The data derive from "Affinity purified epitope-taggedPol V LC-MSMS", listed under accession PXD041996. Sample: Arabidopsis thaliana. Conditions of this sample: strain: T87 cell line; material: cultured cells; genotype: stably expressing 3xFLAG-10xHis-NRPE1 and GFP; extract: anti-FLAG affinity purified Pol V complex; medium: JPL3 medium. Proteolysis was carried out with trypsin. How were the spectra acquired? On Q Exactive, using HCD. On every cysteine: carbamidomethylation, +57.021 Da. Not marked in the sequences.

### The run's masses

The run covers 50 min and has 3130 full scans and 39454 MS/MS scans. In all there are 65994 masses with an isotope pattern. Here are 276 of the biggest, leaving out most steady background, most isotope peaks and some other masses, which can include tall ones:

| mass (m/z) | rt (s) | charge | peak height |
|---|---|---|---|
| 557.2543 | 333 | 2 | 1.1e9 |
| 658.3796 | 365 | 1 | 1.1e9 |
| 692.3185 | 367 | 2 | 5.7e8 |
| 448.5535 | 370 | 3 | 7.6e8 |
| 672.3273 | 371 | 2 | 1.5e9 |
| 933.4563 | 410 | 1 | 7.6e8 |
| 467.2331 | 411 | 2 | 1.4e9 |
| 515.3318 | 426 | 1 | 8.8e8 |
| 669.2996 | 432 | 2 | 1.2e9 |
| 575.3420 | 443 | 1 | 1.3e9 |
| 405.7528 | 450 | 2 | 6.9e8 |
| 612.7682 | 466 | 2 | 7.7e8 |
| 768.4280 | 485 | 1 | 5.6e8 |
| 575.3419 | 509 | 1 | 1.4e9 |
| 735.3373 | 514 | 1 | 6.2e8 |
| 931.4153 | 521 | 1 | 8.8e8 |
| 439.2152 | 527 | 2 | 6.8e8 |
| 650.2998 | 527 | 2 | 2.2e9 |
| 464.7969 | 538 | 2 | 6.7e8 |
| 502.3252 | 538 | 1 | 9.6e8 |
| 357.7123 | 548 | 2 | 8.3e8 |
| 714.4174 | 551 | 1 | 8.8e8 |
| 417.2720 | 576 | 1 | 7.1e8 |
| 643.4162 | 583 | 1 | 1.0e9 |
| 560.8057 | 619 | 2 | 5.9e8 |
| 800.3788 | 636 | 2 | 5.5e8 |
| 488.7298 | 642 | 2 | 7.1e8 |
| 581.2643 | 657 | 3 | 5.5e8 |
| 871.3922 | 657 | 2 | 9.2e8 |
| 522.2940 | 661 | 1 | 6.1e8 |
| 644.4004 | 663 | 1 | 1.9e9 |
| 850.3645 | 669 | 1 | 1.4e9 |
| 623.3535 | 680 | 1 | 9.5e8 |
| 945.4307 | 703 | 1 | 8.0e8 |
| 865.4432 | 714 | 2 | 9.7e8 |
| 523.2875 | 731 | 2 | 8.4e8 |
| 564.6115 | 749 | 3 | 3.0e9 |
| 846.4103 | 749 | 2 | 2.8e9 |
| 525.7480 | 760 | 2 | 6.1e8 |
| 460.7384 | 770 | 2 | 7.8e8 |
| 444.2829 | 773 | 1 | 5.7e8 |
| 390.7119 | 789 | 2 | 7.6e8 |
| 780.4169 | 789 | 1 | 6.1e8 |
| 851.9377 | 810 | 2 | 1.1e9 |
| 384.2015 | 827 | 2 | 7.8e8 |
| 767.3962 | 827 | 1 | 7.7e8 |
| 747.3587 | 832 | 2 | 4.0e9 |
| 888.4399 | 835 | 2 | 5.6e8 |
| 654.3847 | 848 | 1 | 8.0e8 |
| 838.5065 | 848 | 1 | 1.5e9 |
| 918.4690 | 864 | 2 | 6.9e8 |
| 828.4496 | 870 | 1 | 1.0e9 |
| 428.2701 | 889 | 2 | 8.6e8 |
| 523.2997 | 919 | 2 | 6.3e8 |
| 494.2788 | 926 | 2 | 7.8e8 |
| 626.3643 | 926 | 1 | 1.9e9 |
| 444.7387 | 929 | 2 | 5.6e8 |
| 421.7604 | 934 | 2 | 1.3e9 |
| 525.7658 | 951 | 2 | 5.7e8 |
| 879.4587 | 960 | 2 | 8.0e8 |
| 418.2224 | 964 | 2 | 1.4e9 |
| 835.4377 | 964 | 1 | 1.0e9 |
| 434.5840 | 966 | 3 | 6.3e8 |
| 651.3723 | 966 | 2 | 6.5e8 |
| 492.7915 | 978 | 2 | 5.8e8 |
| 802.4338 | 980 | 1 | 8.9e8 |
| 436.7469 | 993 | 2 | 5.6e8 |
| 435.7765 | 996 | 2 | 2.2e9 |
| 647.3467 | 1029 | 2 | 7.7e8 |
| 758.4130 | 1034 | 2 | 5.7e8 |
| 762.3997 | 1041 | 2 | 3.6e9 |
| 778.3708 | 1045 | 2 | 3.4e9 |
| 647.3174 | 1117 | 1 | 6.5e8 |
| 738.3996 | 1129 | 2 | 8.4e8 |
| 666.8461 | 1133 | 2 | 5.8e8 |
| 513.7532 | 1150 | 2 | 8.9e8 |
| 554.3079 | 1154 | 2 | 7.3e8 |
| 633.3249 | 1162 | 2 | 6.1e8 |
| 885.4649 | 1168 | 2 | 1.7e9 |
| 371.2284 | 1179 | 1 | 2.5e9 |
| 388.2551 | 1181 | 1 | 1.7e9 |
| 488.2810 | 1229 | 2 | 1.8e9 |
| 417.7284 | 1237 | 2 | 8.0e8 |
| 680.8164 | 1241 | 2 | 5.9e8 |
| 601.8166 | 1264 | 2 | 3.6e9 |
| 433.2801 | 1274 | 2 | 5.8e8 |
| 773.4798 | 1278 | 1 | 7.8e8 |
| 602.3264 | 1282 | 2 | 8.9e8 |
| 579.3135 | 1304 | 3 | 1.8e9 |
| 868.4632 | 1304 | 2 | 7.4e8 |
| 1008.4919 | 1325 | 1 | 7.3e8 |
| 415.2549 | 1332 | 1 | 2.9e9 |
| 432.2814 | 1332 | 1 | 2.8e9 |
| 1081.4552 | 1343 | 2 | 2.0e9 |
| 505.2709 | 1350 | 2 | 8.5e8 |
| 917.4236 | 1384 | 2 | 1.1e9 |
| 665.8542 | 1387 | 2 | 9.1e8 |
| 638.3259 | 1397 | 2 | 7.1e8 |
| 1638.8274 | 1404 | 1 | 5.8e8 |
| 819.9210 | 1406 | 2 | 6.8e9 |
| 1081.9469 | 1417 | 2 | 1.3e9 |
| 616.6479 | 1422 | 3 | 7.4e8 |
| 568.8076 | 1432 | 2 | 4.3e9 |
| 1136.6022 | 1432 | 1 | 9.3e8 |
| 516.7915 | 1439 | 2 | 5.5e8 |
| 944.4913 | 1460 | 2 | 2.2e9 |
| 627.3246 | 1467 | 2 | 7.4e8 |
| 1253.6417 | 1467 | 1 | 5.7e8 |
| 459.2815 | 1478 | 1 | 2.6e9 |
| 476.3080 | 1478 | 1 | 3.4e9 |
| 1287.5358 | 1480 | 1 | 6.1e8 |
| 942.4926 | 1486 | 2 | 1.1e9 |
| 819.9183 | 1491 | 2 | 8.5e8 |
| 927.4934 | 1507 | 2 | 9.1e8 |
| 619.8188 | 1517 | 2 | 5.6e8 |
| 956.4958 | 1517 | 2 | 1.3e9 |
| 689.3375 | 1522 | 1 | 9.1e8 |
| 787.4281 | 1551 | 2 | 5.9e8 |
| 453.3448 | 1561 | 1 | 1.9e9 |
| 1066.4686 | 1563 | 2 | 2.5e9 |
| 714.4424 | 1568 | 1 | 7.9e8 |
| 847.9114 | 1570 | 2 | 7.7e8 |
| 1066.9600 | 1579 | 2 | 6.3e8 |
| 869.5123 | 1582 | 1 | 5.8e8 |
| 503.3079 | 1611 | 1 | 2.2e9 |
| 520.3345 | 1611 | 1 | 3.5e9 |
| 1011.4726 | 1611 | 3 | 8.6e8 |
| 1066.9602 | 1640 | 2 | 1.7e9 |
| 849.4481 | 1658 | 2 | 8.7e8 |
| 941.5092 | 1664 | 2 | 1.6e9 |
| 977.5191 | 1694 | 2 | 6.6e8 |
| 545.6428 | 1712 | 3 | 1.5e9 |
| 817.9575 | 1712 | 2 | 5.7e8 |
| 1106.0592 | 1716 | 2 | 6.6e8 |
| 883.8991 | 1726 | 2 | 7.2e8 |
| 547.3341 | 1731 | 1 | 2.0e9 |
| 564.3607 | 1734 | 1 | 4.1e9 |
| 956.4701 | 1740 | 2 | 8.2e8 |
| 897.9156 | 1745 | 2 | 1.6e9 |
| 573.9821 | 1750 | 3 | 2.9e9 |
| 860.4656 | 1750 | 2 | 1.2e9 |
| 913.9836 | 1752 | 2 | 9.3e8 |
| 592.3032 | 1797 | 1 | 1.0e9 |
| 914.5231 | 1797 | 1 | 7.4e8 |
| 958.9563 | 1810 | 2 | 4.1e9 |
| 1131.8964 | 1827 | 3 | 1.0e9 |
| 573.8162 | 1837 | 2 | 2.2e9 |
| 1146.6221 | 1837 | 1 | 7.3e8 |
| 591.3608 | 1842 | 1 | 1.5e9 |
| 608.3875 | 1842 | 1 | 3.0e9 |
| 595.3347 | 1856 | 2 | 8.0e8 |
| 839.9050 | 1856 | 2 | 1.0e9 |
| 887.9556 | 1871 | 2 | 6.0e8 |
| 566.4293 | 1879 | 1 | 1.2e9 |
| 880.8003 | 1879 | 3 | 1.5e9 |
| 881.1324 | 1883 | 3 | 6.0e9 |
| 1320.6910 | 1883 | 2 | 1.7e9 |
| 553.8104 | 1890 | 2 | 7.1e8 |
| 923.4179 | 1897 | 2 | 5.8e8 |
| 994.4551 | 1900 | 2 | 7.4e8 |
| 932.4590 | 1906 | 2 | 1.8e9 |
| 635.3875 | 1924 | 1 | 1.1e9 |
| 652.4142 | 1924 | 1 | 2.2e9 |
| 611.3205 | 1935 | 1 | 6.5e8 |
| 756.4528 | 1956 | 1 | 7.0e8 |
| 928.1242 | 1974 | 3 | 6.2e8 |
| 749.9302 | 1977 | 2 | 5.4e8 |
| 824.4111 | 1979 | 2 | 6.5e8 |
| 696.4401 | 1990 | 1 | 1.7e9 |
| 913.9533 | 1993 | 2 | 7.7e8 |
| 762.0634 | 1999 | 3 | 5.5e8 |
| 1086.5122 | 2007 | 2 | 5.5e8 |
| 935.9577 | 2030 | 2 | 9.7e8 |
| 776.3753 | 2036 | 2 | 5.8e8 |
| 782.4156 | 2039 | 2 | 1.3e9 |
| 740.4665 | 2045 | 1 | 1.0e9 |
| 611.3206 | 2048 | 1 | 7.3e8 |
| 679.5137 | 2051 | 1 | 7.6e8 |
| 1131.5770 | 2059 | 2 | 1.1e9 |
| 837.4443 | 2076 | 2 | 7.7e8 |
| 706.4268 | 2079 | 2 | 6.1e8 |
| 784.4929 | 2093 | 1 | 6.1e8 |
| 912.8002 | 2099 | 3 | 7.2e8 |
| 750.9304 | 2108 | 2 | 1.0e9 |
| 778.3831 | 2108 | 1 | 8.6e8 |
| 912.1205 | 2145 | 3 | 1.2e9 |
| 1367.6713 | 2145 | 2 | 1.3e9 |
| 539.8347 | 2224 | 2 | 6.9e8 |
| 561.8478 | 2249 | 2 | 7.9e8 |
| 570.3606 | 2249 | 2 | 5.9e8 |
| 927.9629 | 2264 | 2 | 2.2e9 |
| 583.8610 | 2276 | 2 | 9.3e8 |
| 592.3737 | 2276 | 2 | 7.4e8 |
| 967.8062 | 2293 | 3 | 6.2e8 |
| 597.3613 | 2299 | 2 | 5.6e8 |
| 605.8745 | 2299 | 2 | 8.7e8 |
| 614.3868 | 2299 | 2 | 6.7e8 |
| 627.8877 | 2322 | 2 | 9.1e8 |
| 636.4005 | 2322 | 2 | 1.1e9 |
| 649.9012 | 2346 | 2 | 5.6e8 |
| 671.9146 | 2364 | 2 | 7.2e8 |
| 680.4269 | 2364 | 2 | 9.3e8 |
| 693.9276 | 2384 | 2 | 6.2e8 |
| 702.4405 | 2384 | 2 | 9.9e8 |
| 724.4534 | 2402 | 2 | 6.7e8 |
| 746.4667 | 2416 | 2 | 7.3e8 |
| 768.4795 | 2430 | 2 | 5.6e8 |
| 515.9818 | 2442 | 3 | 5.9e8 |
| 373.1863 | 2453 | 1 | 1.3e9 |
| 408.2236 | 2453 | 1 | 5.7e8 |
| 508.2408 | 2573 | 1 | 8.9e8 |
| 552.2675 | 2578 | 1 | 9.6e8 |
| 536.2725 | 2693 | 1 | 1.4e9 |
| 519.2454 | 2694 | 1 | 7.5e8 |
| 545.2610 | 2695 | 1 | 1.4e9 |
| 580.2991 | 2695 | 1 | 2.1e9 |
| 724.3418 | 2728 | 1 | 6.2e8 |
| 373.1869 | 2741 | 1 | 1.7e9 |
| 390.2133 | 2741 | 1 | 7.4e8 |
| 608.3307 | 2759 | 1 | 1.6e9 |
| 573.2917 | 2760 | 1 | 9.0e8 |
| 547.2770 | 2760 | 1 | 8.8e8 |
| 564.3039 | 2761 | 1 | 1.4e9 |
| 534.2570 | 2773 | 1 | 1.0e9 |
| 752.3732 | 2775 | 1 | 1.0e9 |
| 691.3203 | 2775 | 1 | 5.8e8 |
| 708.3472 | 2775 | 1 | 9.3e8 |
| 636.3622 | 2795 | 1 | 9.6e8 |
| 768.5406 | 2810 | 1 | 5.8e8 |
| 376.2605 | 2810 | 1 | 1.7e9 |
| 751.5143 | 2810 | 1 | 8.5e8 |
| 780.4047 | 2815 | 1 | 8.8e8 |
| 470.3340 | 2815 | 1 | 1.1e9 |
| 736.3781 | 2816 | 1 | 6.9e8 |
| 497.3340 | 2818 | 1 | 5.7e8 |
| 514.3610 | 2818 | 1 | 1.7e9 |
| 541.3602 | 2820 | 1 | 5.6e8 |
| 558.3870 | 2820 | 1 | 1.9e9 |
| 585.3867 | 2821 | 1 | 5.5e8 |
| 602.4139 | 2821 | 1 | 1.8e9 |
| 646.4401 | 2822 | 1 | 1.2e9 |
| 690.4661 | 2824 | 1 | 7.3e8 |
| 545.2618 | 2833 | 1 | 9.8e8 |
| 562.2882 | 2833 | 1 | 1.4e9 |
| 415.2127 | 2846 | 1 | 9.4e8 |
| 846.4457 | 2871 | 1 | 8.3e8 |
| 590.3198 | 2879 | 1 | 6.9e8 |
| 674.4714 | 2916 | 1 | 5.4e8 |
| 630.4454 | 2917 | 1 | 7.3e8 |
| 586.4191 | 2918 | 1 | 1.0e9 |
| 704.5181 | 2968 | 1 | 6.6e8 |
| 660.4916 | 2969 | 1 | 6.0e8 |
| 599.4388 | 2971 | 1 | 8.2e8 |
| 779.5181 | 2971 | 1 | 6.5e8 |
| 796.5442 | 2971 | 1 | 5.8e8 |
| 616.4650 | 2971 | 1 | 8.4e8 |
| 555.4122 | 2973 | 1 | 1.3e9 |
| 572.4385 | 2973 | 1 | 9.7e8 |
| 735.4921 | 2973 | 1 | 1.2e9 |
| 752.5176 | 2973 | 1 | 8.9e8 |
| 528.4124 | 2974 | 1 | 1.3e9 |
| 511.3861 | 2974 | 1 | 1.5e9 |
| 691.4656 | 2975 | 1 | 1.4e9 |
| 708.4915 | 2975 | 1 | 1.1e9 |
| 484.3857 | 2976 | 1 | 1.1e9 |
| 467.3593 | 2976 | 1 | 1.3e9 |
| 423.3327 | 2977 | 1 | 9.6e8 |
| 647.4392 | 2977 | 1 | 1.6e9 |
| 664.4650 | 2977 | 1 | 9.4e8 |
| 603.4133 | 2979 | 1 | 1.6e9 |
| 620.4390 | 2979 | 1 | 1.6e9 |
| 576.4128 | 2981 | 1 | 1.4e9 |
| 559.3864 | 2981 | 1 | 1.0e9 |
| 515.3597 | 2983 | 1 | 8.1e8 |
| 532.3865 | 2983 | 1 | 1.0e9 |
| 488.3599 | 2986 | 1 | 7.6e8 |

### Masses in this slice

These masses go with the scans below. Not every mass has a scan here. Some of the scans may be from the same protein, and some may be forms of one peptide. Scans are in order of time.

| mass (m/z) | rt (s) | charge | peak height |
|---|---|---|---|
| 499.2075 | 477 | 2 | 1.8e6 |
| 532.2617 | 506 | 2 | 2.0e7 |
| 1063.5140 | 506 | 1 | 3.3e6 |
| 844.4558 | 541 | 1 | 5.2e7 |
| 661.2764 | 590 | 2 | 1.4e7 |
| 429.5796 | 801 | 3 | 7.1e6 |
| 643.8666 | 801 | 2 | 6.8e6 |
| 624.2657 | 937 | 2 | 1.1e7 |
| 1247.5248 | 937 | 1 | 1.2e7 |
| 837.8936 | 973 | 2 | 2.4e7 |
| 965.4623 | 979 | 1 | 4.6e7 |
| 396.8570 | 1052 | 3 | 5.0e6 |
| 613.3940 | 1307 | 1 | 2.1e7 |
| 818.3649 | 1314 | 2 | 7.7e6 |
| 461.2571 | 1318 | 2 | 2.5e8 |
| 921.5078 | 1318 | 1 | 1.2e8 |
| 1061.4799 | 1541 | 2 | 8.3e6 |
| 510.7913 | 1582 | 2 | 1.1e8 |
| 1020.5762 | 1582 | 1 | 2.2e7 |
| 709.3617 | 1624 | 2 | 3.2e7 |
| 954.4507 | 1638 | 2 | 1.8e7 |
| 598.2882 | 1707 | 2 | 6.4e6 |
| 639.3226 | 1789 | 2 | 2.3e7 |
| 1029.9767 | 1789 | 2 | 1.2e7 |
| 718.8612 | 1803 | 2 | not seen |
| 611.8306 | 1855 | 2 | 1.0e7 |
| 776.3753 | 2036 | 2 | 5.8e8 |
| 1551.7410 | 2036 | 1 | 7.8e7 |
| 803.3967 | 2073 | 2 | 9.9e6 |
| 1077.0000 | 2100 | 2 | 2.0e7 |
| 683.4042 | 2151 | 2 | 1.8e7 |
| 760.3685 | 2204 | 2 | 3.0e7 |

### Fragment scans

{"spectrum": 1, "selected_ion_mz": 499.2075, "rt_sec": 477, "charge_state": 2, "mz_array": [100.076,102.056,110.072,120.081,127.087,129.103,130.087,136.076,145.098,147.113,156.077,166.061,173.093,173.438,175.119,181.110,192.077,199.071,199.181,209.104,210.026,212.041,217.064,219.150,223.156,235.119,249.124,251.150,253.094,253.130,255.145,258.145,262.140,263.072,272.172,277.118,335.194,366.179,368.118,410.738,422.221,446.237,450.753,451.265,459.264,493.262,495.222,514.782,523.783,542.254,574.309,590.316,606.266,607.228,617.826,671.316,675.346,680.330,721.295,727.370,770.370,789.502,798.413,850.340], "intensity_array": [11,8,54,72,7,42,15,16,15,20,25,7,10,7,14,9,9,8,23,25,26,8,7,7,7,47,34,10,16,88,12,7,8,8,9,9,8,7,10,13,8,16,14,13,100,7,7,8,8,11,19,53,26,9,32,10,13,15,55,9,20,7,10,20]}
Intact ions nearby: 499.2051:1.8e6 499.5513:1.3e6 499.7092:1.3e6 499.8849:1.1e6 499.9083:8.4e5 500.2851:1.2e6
Assigned peaks: y1 +R at 175.12, y2 +P at 272.17, y4 +SS at 446.24, y5 +C at 606.27, y6 +D at 721.30, y7 +E at 850.34, b2 +FE at 277.12, y2-NH3 at 255.15, a2 at 249.12, imm(E) at 102.06, imm(F) at 120.08
Leading candidate: FEDCSSPR
Est. probability: 0.99

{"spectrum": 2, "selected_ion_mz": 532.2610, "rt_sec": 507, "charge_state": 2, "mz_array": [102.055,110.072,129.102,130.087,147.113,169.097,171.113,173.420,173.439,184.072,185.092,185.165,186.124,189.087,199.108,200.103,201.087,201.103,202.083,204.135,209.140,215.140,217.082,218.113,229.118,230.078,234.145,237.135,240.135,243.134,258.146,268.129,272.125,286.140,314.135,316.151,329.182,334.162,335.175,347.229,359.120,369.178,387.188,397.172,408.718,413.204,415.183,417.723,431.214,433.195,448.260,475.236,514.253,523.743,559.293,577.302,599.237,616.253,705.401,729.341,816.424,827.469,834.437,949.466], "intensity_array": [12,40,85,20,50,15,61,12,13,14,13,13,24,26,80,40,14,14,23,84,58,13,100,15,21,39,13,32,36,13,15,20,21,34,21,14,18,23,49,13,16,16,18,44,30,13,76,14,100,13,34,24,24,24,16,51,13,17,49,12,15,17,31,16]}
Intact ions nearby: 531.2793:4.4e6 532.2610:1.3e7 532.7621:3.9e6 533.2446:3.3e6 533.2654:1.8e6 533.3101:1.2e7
Assigned peaks: y1 +K at 147.11, y2 +G at 204.14, y3 +M at 335.18, y4 +L at 448.26, y5 +E at 577.30, y6 +K at 705.40, y7 +E at 834.44, y7^2 at 417.72, y8 +D at 949.47, y8^2 at 475.24, b2 +ND at 230.08, b3 +E at 359.12, b5 +KE at 616.25, b6 +L at 729.34, y1-H2O at 129.10, y1-NH3 at 130.09, y2-H2O at 186.12, y5-H2O at 559.29, y7-H2O at 816.42, y7-H2O^2 at 408.72, b5-NH3 at 599.24, a2 at 202.08, precursor-NH3^2 at 523.74, int EKE-H2O at 369.18, int EKE at 387.19, imm(E) at 102.06
Leading candidate: NDEKELMGK
Est. probability: 0.99

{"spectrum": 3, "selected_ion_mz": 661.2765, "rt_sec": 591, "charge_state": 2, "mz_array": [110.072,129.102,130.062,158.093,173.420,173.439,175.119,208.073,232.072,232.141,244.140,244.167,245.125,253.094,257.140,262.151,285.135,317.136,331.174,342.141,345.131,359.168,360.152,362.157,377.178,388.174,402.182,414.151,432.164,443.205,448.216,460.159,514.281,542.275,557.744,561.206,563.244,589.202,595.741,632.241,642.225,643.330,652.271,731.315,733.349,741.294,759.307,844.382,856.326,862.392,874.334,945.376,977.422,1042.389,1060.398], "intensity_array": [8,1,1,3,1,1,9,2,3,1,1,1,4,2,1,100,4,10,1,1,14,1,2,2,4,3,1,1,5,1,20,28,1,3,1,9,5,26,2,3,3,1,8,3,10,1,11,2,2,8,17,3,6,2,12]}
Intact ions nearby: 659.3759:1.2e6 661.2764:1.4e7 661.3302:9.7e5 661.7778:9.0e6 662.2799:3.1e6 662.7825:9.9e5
Assigned peaks: none
Leading candidate: no confident match

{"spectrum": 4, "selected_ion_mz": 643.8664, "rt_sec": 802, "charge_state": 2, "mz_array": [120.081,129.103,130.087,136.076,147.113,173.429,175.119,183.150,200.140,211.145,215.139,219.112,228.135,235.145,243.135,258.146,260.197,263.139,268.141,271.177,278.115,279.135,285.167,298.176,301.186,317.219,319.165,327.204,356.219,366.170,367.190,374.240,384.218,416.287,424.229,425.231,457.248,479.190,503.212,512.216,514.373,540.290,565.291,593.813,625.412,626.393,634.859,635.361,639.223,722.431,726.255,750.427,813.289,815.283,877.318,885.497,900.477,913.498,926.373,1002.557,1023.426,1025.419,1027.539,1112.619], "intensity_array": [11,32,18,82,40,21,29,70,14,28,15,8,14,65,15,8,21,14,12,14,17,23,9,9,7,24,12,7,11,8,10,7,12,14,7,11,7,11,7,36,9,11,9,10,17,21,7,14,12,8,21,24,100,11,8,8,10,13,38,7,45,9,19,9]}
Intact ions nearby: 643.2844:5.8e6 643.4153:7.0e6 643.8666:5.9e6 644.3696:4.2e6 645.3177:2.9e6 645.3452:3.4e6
Assigned peaks: y1 +K at 147.11, y2 +I at 260.20, y3 +N at 374.24, y9 at 1002.56, b2 +QR at 285.17, b5 +PGT at 540.29, b7 +PL at 750.43, b8 +Y at 913.50, b8^2 at 457.25, b9 +N at 1027.54, y1-H2O at 129.10, y1-NH3 at 130.09, b2-NH3 at 268.14, a7 at 722.43, a8 at 885.50, precursor-H2O^2 at 634.86, imm(Y) at 136.08
Leading candidate: QRPGTPLYNIK
Est. probability: 0.99

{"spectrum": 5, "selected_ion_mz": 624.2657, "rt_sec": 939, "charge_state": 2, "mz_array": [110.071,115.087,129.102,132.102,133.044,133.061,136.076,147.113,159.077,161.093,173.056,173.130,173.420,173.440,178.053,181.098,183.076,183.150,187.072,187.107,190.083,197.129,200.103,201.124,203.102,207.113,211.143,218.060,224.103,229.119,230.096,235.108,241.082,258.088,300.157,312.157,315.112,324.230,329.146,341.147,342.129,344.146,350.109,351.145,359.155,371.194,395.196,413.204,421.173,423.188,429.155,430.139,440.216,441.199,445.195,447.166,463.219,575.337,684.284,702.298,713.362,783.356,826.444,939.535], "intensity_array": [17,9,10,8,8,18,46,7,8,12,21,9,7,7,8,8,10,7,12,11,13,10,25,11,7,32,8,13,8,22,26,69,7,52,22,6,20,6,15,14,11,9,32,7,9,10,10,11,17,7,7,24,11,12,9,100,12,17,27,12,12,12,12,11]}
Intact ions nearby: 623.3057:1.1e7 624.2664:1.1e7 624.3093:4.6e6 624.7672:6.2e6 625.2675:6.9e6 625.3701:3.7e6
Assigned peaks: y1 +N at 133.06, y2 +G at 190.08, y3 +C at 350.11, y4 +P at 447.17, b3 +QET at 359.16, b6 +VED at 702.30, y2-NH3 at 173.06, y4-H2O at 429.16, y4-NH3 at 430.14, b2-NH3 at 241.08, b3-H2O at 341.15, b3-NH3 at 342.13, b4-H2O at 440.22, b4-NH3 at 441.20, b6-H2O at 684.28, b7-H2O at 783.36, int DVP at 312.16, int PCG at 315.11, int VED at 344.15, int TVED at 445.20, imm(C(cam)) at 133.04
Leading candidate: QETVEDVPCGN
Est. probability: 0.99

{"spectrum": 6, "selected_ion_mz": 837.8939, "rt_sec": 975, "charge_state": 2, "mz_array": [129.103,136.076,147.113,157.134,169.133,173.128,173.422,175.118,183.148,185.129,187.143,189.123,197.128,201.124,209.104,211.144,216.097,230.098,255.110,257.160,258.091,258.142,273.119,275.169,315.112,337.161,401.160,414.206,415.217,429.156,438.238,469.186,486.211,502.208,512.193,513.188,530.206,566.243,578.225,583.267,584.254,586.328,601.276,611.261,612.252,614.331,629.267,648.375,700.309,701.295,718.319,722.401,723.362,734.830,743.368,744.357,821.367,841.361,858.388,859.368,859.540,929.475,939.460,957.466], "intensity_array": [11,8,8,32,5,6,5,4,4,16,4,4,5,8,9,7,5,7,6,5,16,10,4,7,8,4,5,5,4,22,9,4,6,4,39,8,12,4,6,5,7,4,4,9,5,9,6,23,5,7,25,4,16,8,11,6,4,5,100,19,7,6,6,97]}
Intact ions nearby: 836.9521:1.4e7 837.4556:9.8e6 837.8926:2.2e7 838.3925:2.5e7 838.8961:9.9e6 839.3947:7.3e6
Assigned peaks: y2 +VA at 189.12, y7 at 718.32, b3 +RQE at 414.21, b5 +TV at 614.33, b6 +E at 743.37, b7 +D at 858.39, b8 +V at 957.47, y7-H2O at 700.31, y7-NH3 at 701.30, b7-NH3 at 841.36, b8-H2O at 939.46, b13-H2O^2 at 734.83, a5 at 586.33, int GNT-H2O at 255.11, int GNT at 273.12, int PCG at 315.11, int PCGN at 429.16, int PCGNT at 530.21, int PCGNTV at 629.27
Leading candidate: RQETVEDVPCGNTVA
Est. probability: 0.85
Lower-ranked matches: other (confidence 0.15)

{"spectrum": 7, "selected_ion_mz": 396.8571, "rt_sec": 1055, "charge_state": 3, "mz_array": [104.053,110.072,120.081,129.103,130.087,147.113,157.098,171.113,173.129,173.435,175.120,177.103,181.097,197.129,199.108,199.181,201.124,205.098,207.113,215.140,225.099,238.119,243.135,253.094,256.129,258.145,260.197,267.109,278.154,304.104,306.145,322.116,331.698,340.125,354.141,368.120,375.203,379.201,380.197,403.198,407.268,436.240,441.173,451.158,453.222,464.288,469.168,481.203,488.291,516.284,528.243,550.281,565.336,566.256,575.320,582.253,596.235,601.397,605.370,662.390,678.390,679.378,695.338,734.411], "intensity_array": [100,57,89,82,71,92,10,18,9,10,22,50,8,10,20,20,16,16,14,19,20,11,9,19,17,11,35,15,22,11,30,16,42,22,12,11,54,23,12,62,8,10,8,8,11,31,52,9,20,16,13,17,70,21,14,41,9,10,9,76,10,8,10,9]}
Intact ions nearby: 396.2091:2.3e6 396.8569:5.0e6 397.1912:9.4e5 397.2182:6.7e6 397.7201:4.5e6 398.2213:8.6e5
Assigned peaks: y1 +K at 147.11, y4 +HDE at 528.24, b2 +IG at 171.11, y1-H2O at 129.10, y1-NH3 at 130.09, y2-H2O at 258.15, int DHD at 368.12, int DLDH at 481.20, imm(H) at 110.07, imm(F) at 120.08
Leading candidate: IGFDLDHDEK
Est. probability: 0.90

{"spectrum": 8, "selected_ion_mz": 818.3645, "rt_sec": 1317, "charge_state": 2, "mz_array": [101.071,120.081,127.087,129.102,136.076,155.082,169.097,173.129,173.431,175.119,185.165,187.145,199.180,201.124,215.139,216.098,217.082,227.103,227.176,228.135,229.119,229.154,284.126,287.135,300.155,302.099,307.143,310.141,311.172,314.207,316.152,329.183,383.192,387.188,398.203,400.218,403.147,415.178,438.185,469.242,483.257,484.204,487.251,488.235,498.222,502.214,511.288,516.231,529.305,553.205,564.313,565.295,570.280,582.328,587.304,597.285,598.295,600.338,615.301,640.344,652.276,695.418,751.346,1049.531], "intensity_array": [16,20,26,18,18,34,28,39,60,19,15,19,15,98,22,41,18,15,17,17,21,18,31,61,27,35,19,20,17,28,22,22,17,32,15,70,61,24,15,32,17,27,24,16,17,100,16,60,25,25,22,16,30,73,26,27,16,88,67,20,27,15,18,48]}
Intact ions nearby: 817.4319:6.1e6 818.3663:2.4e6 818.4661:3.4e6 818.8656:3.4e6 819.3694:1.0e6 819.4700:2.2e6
Assigned peaks: y2 +CK at 307.14, y3 +M at 438.19, y4 +D at 553.21, y5 +V at 652.28, y6 +V at 751.35, b2 +GP at 155.08, b3 +E at 284.13, y1-H2O at 129.10, a2 at 127.09
Leading candidate: GPETTGPNMVVDMCK
Est. probability: 0.85
Lower-ranked matches: other (confidence 0.15)

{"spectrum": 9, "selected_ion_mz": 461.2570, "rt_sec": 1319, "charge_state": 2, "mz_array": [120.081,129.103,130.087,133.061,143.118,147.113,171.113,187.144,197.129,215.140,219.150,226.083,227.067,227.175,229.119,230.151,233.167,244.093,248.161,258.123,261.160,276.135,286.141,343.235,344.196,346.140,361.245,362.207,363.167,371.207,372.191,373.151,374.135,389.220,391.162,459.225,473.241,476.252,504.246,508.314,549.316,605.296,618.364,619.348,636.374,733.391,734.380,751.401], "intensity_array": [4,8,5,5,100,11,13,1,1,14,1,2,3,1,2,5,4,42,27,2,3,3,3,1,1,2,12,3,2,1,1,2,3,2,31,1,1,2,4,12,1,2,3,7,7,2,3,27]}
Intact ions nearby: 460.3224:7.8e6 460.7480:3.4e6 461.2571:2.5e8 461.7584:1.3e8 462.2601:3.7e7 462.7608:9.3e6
Assigned peaks: y1 +K at 147.11, y2 +T at 248.16, y3 +I at 361.25, y4 +F at 508.31, y5 +Q at 636.37, y6 +D at 751.40, b2 +GL at 171.11, b3 +D at 286.14, y1-H2O at 129.10, y1-NH3 at 130.09, y2-H2O at 230.15, y3-H2O at 343.24, y5-H2O at 618.36, y5-NH3 at 619.35, y6-H2O at 733.39, y6-NH3 at 734.38, a2 at 143.12, int IT-CO at 187.14, int IT-H2O at 197.13, int IT at 215.14, int LD at 229.12, int FI-CO at 233.17, int DQ at 244.09, int FI at 261.16, int QF at 276.14, int FIT-H2O at 344.20, int FIT at 362.21, int QFI at 389.22, int DQF at 391.16, int LDQF at 504.25, imm(F) at 120.08
Leading candidate: GLDQFITK
Est. probability: 0.99

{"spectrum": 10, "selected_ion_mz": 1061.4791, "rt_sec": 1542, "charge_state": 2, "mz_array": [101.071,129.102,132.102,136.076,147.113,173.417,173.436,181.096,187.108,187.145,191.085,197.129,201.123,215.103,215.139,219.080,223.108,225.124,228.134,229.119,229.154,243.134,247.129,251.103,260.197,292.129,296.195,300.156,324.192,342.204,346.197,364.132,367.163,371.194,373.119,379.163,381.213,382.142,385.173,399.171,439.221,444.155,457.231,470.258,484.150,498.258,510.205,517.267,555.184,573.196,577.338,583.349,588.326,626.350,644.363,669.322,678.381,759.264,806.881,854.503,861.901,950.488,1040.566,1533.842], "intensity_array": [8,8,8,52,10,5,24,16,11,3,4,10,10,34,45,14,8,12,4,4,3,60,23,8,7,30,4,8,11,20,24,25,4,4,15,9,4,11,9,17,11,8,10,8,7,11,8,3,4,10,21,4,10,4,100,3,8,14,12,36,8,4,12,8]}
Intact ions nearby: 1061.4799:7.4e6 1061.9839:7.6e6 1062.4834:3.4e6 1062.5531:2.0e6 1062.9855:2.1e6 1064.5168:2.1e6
Assigned peaks: y1 +K at 147.11, y2 +L at 260.20, y6 at 644.36, y8 +PL at 854.50, y10 +GE at 1040.57, y15^2 at 806.88, b2 +MS at 219.08, b3 +Y at 382.14, b4 +Q at 510.21, y1-H2O at 129.10, y6-H2O at 626.35, y13-H2O^2 at 669.32, y16-H2O^2 at 861.90, b3-H2O at 364.13, a2 at 191.09, int PCD at 373.12, int SYQ at 379.16, int PGTE at 385.17, int PCDA at 444.16, int PGTEL at 498.26, int PCDAE at 573.20, imm(Q) at 101.07, imm(Y) at 136.08
Leading candidate: MSYQPCDAEGEPLPGTELK
Est. probability: 0.90

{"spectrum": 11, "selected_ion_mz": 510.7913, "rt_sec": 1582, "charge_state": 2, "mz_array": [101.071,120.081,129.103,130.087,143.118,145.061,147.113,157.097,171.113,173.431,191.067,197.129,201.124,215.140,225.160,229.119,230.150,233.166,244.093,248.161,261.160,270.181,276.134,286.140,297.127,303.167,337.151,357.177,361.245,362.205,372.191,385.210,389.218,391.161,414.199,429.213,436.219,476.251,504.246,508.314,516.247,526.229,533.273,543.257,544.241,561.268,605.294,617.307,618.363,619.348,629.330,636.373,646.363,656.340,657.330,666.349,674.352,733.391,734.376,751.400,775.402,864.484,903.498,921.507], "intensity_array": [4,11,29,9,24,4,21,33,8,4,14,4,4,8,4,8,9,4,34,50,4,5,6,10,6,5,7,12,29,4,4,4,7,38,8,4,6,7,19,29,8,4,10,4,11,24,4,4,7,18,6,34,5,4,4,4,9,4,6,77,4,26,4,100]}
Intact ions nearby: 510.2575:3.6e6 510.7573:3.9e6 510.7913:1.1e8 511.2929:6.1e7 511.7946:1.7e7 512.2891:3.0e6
Compared with scan 9, the neutral mass is about 99.07 Da heavier. The peaks in common include scan 9's y1, y2, y3, y4, y5 and y6. Moved by the same mass: that scan's b2 to 270.18 (b3 here), b3 to 385.21 (b4 here).
Assigned peaks: y1 +K at 147.11, y2 +T at 248.16, y3 +I at 361.25, y4 +F at 508.31, y5 +Q at 636.37, y6 +D at 751.40, y7 +L at 864.48, y8 +G at 921.51, b2 +VG at 157.10, b3 +L at 270.18, b4 +D at 385.21, y1-NH3 at 130.09, y2-H2O at 230.15, y5-H2O at 618.36, y5-NH3 at 619.35, y6-H2O at 733.39, y6-NH3 at 734.38, y8-H2O at 903.50, a2 at 129.10, int GL-CO at 143.12, int GL at 171.11, int IT-H2O at 197.13, int LD-CO at 201.12, int IT at 215.14, int LD at 229.12, int FI-CO at 233.17, int DQ at 244.09, int FI at 261.16, int QF at 276.13, int GLD at 286.14, int LDQ at 357.18, int FIT at 362.21, int QFI at 389.22, int DQF at 391.16, int GLDQ at 414.20, int LDQF at 504.25, imm(Q) at 101.07, imm(F) at 120.08
Leading candidate: VGLDQFITK
Est. probability: 0.99

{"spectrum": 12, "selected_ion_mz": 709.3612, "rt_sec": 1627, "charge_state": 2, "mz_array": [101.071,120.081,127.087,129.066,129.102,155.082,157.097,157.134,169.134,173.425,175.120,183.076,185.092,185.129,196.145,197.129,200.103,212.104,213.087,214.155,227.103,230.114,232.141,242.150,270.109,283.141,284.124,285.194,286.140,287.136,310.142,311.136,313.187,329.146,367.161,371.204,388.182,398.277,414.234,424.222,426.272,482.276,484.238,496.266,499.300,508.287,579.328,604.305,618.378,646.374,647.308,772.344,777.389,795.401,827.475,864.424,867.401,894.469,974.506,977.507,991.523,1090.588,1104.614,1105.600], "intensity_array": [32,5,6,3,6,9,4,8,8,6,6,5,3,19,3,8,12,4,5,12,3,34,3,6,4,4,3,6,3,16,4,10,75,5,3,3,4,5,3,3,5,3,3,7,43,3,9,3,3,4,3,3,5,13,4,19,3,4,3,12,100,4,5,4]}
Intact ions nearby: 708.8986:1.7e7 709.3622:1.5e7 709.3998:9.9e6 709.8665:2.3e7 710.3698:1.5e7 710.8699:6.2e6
Assigned peaks: y2 +PN at 230.11, y3 +G at 287.14, y4 +T at 388.18, y8 at 772.34, b4 at 499.30, b5 +F at 646.37, y2-H2O at 212.10, y2-NH3 at 213.09, y3-NH3 at 270.11, b4-NH3 at 482.28, a5 at 618.38, imm(F) at 120.08
Leading candidate: KIWAFGPETTGPN
Est. probability: 0.80
Lower-ranked matches: other (confidence 0.20)

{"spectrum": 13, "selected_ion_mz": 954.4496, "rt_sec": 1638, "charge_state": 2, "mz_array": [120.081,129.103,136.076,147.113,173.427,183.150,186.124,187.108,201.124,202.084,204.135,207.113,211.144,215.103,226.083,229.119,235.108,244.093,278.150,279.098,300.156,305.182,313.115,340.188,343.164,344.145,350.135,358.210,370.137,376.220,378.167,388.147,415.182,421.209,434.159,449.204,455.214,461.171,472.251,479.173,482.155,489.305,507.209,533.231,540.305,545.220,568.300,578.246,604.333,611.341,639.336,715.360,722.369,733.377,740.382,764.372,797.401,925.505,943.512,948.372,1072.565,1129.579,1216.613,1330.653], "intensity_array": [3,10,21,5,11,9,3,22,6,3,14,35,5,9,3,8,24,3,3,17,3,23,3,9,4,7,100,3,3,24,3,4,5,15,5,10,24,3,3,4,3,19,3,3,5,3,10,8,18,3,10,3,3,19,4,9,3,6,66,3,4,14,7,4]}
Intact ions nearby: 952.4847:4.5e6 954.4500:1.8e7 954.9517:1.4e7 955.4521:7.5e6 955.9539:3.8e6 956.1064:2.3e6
Assigned peaks: y1 +K at 147.11, y2 +G at 204.14, y3 +T at 305.18, y4 +A at 376.22, y5 +L at 489.31, y6 +D at 604.33, y7 +E at 733.38, y9 +PI at 943.51, y11 +GE at 1129.58, y12 +S at 1216.61, y13 +N at 1330.65, b2 +AY at 235.11, b3 +D at 350.14, b4 +V at 449.20, b5 +E at 578.25, y1-H2O at 129.10, y2-H2O at 186.12, y2-NH3 at 187.11, y4-H2O at 358.21, y7-H2O at 715.36, y9-H2O at 925.51, a2 at 207.11, a4 at 421.21, int PI-CO at 183.15, int VE-CO at 201.12, int NS at 202.08, int PI at 211.14, int DV at 215.10, int EN-H2O at 226.08, int VE at 229.12, int EN at 244.09, int YD at 279.10, int DLA at 300.16, int EPI at 340.19, int VEN at 343.16, int DVE at 344.15, int YDV at 378.17, int ENSG at 388.15, int PIED at 455.21, int YDVE at 507.21, int PIEDL at 568.30, int PIEDLA at 639.34, imm(Y) at 136.08
Leading candidate: AYDVENSGEPIEDLATGK
Est. probability: 0.99

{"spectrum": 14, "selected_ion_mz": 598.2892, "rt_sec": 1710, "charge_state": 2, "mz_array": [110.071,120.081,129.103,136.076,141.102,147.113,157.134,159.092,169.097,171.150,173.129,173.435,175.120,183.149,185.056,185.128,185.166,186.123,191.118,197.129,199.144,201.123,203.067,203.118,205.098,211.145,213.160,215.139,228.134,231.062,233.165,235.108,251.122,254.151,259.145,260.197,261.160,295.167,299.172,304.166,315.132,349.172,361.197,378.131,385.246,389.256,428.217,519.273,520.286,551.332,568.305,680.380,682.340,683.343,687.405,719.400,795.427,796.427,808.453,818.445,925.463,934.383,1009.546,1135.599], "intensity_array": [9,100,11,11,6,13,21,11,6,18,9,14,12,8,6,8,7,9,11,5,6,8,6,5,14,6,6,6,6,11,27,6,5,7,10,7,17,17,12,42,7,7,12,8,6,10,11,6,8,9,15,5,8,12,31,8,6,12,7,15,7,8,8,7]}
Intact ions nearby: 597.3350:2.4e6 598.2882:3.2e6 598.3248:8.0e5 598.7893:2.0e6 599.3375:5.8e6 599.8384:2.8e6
Assigned peaks: y1 +K at 147.11, y2 +I at 260.20, y7 at 687.41, y8 +M at 818.45, b2 +DD at 231.06, b3 +F at 378.13, y1-H2O at 129.10, a2 at 203.07, int GGAE at 315.13, imm(F) at 120.08
Leading candidate: DDFMGGAEIIK
Est. probability: 0.75
Lower-ranked matches: other (confidence 0.25)

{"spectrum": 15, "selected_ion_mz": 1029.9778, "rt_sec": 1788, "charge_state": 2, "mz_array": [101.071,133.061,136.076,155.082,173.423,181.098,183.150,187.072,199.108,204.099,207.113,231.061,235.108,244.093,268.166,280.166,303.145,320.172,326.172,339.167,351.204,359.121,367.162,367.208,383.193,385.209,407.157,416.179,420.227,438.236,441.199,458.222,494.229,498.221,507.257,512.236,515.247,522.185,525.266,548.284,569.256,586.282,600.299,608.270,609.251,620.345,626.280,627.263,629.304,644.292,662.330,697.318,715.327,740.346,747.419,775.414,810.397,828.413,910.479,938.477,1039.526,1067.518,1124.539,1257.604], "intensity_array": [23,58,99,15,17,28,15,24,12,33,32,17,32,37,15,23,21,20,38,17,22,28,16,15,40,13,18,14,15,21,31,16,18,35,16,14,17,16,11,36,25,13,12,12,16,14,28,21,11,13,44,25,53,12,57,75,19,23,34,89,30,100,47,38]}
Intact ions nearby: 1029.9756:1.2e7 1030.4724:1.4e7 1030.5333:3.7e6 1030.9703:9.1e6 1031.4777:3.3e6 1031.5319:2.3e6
Assigned peaks: y1 +N at 133.06, y2 +A at 204.10, y3 +Y at 367.16, b2 +YR at 320.17, b4 +VE at 548.28, b5 +N at 662.33, b6 +L at 775.41, b7 +Y at 938.48, b8 +E at 1067.52, b9 +G at 1124.54, y2-NH3 at 187.07, b2-NH3 at 303.15, a6 at 747.42, a7 at 910.48, a8 at 1039.53, int GPL at 268.17, int PLD at 326.17, int DDQ at 359.12, int GPLD at 383.19, int DQY at 407.16, int PLDD at 441.20, int DDQY at 522.19, int PLDDQ at 569.26, imm(Q) at 101.07, imm(Y) at 136.08
Leading candidate: YRVENLYEGPLDDQYAN
Est. probability: 0.99

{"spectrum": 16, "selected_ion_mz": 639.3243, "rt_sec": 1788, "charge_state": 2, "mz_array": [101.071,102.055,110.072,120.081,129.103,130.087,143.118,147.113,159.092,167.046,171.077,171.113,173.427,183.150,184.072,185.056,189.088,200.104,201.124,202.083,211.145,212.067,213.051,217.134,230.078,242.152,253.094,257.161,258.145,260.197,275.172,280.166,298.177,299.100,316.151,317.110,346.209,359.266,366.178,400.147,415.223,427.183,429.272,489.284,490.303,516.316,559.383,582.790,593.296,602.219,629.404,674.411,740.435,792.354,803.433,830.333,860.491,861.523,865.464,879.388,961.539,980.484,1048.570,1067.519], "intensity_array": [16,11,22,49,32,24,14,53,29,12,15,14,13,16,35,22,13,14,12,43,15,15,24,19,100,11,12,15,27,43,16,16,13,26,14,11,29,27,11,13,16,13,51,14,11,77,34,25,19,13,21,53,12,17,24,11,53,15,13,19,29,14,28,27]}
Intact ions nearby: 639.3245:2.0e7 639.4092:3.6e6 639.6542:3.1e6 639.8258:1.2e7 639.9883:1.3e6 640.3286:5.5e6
Assigned peaks: y1 +K at 147.11, y2 +L at 260.20, y3 +V at 359.27, y5 +SL at 559.38, y6 +D at 674.41, y7 +W at 860.49, y8 +T at 961.54, y9 +S at 1048.57, b2 +ND at 230.08, b3 +S at 317.11, y1-H2O at 129.10, y1-NH3 at 130.09, b2-H2O at 212.07, b2-NH3 at 213.05, b3-H2O at 299.10, b4-H2O at 400.15, a2 at 202.08, int DSL at 316.15, int DSLV at 415.22, imm(W) at 159.09
Leading candidate: NDSTWDSLVLK
Est. probability: 0.99

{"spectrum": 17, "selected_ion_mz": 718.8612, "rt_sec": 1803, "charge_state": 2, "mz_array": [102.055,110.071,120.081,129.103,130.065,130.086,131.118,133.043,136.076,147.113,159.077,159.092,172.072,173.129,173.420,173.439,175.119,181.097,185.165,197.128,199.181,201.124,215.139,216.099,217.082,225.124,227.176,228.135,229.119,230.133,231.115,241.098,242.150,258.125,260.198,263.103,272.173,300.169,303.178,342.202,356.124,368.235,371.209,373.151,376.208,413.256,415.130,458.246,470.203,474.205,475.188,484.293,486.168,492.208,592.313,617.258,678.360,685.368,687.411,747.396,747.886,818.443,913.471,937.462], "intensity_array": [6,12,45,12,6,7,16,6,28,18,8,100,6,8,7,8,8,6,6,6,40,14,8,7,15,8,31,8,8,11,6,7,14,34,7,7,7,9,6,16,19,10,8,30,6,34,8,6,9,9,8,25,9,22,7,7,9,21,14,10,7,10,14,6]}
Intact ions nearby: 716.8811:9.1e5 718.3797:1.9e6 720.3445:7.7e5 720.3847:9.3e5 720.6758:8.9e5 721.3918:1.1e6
Assigned peaks: y1 +K at 147.11, y2 +I at 260.20, y7 at 687.41, y8 +M at 818.44, b2 +LQ at 242.15, y1-H2O at 129.10, y1-NH3 at 130.09, b2-NH3 at 225.12, imm(E) at 102.06, imm(F) at 120.08
Leading candidate: LQDDFMGGAEIIK
Est. probability: 0.85
Lower-ranked matches: other (confidence 0.15)

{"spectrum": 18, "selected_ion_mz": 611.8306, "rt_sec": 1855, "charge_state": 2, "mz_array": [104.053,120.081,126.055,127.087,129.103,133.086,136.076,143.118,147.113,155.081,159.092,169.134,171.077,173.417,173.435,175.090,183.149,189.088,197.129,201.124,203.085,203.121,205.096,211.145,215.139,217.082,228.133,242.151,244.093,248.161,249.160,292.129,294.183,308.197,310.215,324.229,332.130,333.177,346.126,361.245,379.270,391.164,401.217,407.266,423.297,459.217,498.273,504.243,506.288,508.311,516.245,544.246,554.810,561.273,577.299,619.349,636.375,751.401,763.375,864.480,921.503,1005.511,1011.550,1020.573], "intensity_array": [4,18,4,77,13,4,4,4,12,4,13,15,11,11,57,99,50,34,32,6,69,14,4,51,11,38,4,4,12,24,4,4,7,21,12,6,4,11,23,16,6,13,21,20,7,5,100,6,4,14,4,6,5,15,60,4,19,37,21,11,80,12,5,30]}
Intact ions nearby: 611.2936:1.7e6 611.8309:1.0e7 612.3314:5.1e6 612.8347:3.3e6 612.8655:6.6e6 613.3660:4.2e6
Compared with scan 11, the neutral mass is about 202.08 Da heavier. The peaks in common include scan 11's y1, y2, y3, y4, y5, y6, y7 and y8.
Assigned peaks: y1 +K at 147.11, y2 +T at 248.16, y3 +I at 361.25, y4 +F at 508.31, y5 +Q at 636.38, y6 +D at 751.40, y7 +L at 864.48, y8 +G at 921.50, y9 +V at 1020.57, b2 +AM at 203.09, y1-H2O at 129.10, y5-NH3 at 619.35, a2 at 175.09, int DQF at 391.16, int LDQF at 504.24, imm(M) at 104.05, imm(F) at 120.08
Leading candidate: AMVGLDQFITK
Est. probability: 0.99

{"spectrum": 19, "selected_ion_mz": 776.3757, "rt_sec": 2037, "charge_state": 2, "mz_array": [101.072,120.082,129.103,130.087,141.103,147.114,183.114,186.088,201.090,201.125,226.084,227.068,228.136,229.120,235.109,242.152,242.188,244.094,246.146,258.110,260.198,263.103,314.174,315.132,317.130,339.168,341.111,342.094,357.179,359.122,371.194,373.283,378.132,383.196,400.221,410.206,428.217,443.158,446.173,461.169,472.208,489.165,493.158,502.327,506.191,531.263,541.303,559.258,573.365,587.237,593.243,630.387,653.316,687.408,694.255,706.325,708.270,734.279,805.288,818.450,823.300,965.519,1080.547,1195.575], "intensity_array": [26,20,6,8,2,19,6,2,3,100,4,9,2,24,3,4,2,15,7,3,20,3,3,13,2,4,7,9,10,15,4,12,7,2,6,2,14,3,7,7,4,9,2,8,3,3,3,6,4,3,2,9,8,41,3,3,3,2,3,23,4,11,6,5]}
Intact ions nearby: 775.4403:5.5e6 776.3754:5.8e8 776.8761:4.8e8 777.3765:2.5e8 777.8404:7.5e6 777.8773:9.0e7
Relative to scan 17, the neutral mass is about 115.03 Da heavier. Recurring here: scan 17's y1, y2, y7 and y8. Moved by the same mass: that scan's b2 to 357.18 (b3 here).
Assigned peaks: y1 +K at 147.11, y2 +I at 260.20, y3 +I at 373.28, y4 +E at 502.33, y5 +A at 573.37, y6 +G at 630.39, y7 +G at 687.41, y8 +M at 818.45, y9 +F at 965.52, y10 +D at 1080.55, y11 +D at 1195.58, b2 +DL at 229.12, b3 +Q at 357.18, b4 +D at 472.21, b5 +D at 587.24, y1-H2O at 129.10, y1-NH3 at 130.09, y2-H2O at 242.19, y12-H2O^2 at 653.32, b3-H2O at 339.17, a2 at 201.13, int GGA at 186.09, int AE at 201.09, int DF-CO at 235.11, int LQ at 242.15, int QD at 244.09, int GAE at 258.11, int DF at 263.10, int AEI at 314.17, int GGAE at 315.13, int MGGA at 317.13, int QDD at 359.12, int GAEI at 371.19, int DDF at 378.13, int QDDF at 506.19, imm(Q) at 101.07, imm(F) at 120.08
Leading candidate: DLQDDFMGGAEIIK
Est. probability: 0.99

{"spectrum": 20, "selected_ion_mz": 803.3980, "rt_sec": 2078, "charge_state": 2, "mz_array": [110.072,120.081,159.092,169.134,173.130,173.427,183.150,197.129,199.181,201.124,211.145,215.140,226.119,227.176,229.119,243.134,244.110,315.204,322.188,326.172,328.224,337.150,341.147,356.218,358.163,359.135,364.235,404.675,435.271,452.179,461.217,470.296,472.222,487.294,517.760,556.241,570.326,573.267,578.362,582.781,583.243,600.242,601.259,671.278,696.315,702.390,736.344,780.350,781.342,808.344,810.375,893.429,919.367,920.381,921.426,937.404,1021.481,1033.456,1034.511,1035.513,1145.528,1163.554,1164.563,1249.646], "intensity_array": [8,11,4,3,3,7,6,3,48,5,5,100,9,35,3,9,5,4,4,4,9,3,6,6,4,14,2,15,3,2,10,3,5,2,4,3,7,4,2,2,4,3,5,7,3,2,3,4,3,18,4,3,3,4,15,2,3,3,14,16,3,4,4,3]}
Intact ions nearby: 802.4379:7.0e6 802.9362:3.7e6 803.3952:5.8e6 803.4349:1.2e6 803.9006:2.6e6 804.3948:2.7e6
Assigned peaks: y3 +PAK at 315.20, y6 +PSA at 570.33, y11 at 1145.53, y11^2 at 573.27, b2 +IS at 201.12, b8 at 921.43, a2 at 173.13, imm(F) at 120.08
Leading candidate: ISLFDVMDDPSAPAK
Est. probability: 0.90

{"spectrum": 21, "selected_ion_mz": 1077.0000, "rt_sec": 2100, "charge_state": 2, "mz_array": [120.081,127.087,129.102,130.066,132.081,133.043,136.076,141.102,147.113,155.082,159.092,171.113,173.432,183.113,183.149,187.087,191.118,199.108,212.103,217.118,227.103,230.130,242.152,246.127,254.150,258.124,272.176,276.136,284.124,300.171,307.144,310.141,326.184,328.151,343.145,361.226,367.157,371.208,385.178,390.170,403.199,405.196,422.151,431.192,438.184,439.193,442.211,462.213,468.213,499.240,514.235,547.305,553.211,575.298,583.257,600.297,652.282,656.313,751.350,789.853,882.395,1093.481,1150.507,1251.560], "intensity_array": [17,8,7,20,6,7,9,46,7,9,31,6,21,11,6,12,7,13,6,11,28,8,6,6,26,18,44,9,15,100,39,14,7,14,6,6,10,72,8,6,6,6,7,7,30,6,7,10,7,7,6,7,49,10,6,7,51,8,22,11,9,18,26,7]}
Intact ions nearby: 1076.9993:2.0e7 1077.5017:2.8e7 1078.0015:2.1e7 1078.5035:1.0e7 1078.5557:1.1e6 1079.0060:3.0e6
Against scan 8, the neutral mass is about 517.27 Da heavier. Recurring here: that scan's y2, y3, y4, y5 and y6.
Assigned peaks: y1 +K at 147.11, y2 +C at 307.14, y3 +M at 438.18, y4 +D at 553.21, y5 +V at 652.28, y6 +V at 751.35, y7 +M at 882.40, y9 +PN at 1093.48, y10 +G at 1150.51, y11 +T at 1251.56, y14^2 +PET at 789.85, b2 +IW at 300.17, b3 +A at 371.21, b5 +FG at 575.30, y1-H2O at 129.10, a2 at 272.18, a5 at 547.31, int GP-CO at 127.09, int GP at 155.08, int PE-CO at 199.11, int PN at 212.10, int PE at 227.10, int WA-CO at 230.13, int WA at 258.12, int AFG at 276.14, int GPE at 284.12, int PET-H2O at 310.14, int PET at 328.15, int PNM at 343.15, int FGPE at 431.19, int PNMV at 442.21, int WAFG at 462.21, imm(F) at 120.08, imm(C(cam)) at 133.04, imm(W) at 159.09
Leading candidate: IWAFGPETTGPNMVVDMCK
Est. probability: 0.99

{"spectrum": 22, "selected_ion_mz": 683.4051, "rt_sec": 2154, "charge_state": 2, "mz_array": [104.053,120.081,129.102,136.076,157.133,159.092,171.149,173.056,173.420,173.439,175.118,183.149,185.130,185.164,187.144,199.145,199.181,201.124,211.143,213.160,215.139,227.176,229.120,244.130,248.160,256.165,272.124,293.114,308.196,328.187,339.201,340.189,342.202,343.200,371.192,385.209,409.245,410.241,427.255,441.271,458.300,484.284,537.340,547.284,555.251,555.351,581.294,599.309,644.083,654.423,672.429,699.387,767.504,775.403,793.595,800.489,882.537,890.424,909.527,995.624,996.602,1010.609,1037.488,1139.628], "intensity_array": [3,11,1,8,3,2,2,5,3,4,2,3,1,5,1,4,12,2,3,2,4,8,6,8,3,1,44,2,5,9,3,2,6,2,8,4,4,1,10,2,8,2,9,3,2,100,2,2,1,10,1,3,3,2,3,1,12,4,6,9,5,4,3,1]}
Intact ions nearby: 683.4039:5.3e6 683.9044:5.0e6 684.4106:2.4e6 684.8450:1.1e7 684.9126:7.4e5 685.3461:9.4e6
Assigned peaks: y2 +TK at 248.16, y4 +PL at 458.30, y5 +P at 555.35, y6 +V at 654.42, y7 +L at 767.50, y8 +D at 882.54, y9 +L at 995.62, b2 +DG at 173.06, b3 +V at 272.12, b4 +V at 371.19, b5 +L at 484.28, b6 +D at 599.31, y1-H2O at 129.10, y4-NH3 at 441.27, y5-H2O at 537.34, b6-H2O at 581.29, a3 at 244.13, a4 at 343.20, int VV-CO at 171.15, int PL-CO at 183.15, int VL-CO at 185.16, int LT-CO at 187.14, int VV at 199.15, int LD-CO at 201.12, int PL at 211.14, int VL at 213.16, int LT at 215.14, int LD at 229.12, int GVV at 256.17, int PPL at 308.20, int VLD at 328.19, int LDL at 342.20, int PPLT at 409.25, int VVLD at 427.26
Leading candidate: DGVVLDLVPPLTK
Est. probability: 0.99

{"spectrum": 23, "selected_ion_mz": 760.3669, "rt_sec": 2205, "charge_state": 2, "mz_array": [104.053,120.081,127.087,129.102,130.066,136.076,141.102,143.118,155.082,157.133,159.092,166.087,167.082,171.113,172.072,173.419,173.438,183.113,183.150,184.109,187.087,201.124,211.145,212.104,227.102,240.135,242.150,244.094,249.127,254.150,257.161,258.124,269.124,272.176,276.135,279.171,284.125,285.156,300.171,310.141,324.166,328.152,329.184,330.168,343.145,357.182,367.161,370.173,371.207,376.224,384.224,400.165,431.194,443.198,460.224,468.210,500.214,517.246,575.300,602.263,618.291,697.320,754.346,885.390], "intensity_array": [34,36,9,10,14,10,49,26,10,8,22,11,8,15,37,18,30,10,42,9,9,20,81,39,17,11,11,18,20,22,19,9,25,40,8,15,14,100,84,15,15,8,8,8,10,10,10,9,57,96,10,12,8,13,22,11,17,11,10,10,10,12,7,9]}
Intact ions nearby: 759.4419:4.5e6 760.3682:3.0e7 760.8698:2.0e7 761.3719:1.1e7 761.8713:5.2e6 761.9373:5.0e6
Against scan 21, this peptide measures about 633.27 Da lighter. The peaks in common include that scan's b2, b3 and b5. Moved by the same mass: scan 21's y7 to 249.13 (y2 here), y9 to 460.22 (y4 here), y10 to 517.25 (y5 here), y11 to 618.29 (y6 here).
Assigned peaks: y2 +MV at 249.13, y4 +PN at 460.22, y5 +G at 517.25, y6 +T at 618.29, b2 +IW at 300.17, b3 +A at 371.21, b5 +FG at 575.30, y4-NH3 at 443.20, y5-NH3 at 500.21, a2 at 272.18, int GPN at 269.12, int AFG at 276.14, int GPE at 284.13, int PET-H2O at 310.14, int PET at 328.15, int PNM at 343.15, int TGPN at 370.17, int GPNM at 400.17, int FGPE at 431.19, imm(M) at 104.05, imm(F) at 120.08, imm(W) at 159.09
Leading candidate: IWAFGPETTGPNMV
Est. probability: 0.99

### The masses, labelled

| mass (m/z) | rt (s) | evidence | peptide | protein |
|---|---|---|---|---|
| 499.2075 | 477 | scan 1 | FEDCSSPR | At3g62310 |
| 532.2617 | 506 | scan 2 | NDEKELMGK | LOS1 |
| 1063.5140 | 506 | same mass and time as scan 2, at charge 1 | NDEKELMGK | LOS1 |
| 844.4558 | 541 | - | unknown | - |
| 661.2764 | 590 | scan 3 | unknown | - |
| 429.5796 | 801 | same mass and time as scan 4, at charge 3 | QRPGTPLYNIK | LOS1 |
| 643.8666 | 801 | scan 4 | QRPGTPLYNIK | LOS1 |
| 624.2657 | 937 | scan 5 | QETVEDVPCGN | LOS1 |
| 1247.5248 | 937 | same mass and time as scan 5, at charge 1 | QETVEDVPCGN | LOS1 |
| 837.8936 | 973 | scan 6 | RQETVEDVPCGNTVA | LOS1 |
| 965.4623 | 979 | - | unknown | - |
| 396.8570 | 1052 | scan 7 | IGFDLDHDEK | CLPC2 |
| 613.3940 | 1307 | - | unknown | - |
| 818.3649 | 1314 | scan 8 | GPETTGPNMVVDMCK | LOS1 |
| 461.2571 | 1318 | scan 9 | GLDQFITK | LOS1 |
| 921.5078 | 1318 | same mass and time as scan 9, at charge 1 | GLDQFITK | LOS1 |
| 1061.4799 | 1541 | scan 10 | MSYQPCDAEGEPLPGTELK | ORP3C |
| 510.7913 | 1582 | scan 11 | VGLDQFITK | LOS1 |
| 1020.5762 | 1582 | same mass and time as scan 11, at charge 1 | VGLDQFITK | LOS1 |
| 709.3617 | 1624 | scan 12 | KIWAFGPETTGPN (uncertain) | LOS1, if the peptide is right |
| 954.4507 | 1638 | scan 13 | AYDVENSGEPIEDLATGK | SBT1.4 |
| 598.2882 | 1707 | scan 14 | DDFMGGAEIIK (uncertain) | LOS1, if the peptide is right |
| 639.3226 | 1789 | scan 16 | NDSTWDSLVLK | At1g03680 (or a close relative) |
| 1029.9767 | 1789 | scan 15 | YRVENLYEGPLDDQYAN | LOS1 |
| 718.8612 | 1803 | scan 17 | LQDDFMGGAEIIK | LOS1 |
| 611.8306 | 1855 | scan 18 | AMVGLDQFITK | LOS1 |
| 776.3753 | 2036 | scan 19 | DLQDDFMGGAEIIK | LOS1 |
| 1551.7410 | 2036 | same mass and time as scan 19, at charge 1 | DLQDDFMGGAEIIK | LOS1 |
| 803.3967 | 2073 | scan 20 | ISLFDVMDDPSAPAK | At3g62310 |
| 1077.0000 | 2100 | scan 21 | IWAFGPETTGPNMVVDMCK | LOS1 |
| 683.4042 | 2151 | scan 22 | DGVVLDLVPPLTK | ORP3C (or a close relative) |
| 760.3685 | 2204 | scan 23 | IWAFGPETTGPNMV | LOS1 |

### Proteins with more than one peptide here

- Scans 1 and 20: 2 peptides of Probable pre-mRNA-splicing factor ATP-dependent RNA helicase DEAH2 (At3g62310, Q9LZQ9). These scans cover residues 9-23 and 150-157 of its 726 residues.
- Scans 2, 4, 5, 6, 8, 9, 11, 15, 17, 18, 19, 21 and 23: 13 peptides of Elongation factor 2 (LOS1, Q9ASR1). These scans cover residues 307-315, 349-365, 439-463, 544-557, 634-652 and 760-770 of its 843 residues. Scans 12 and 14 may belong here too.
- Scans 10 and 22: 2 peptides of Oxysterol-binding protein-related protein 3C (ORP3C, Q93Y40). These scans cover residues 216-228 and 296-314 of its 457 residues. 1 of the peptides could also come from a close relative.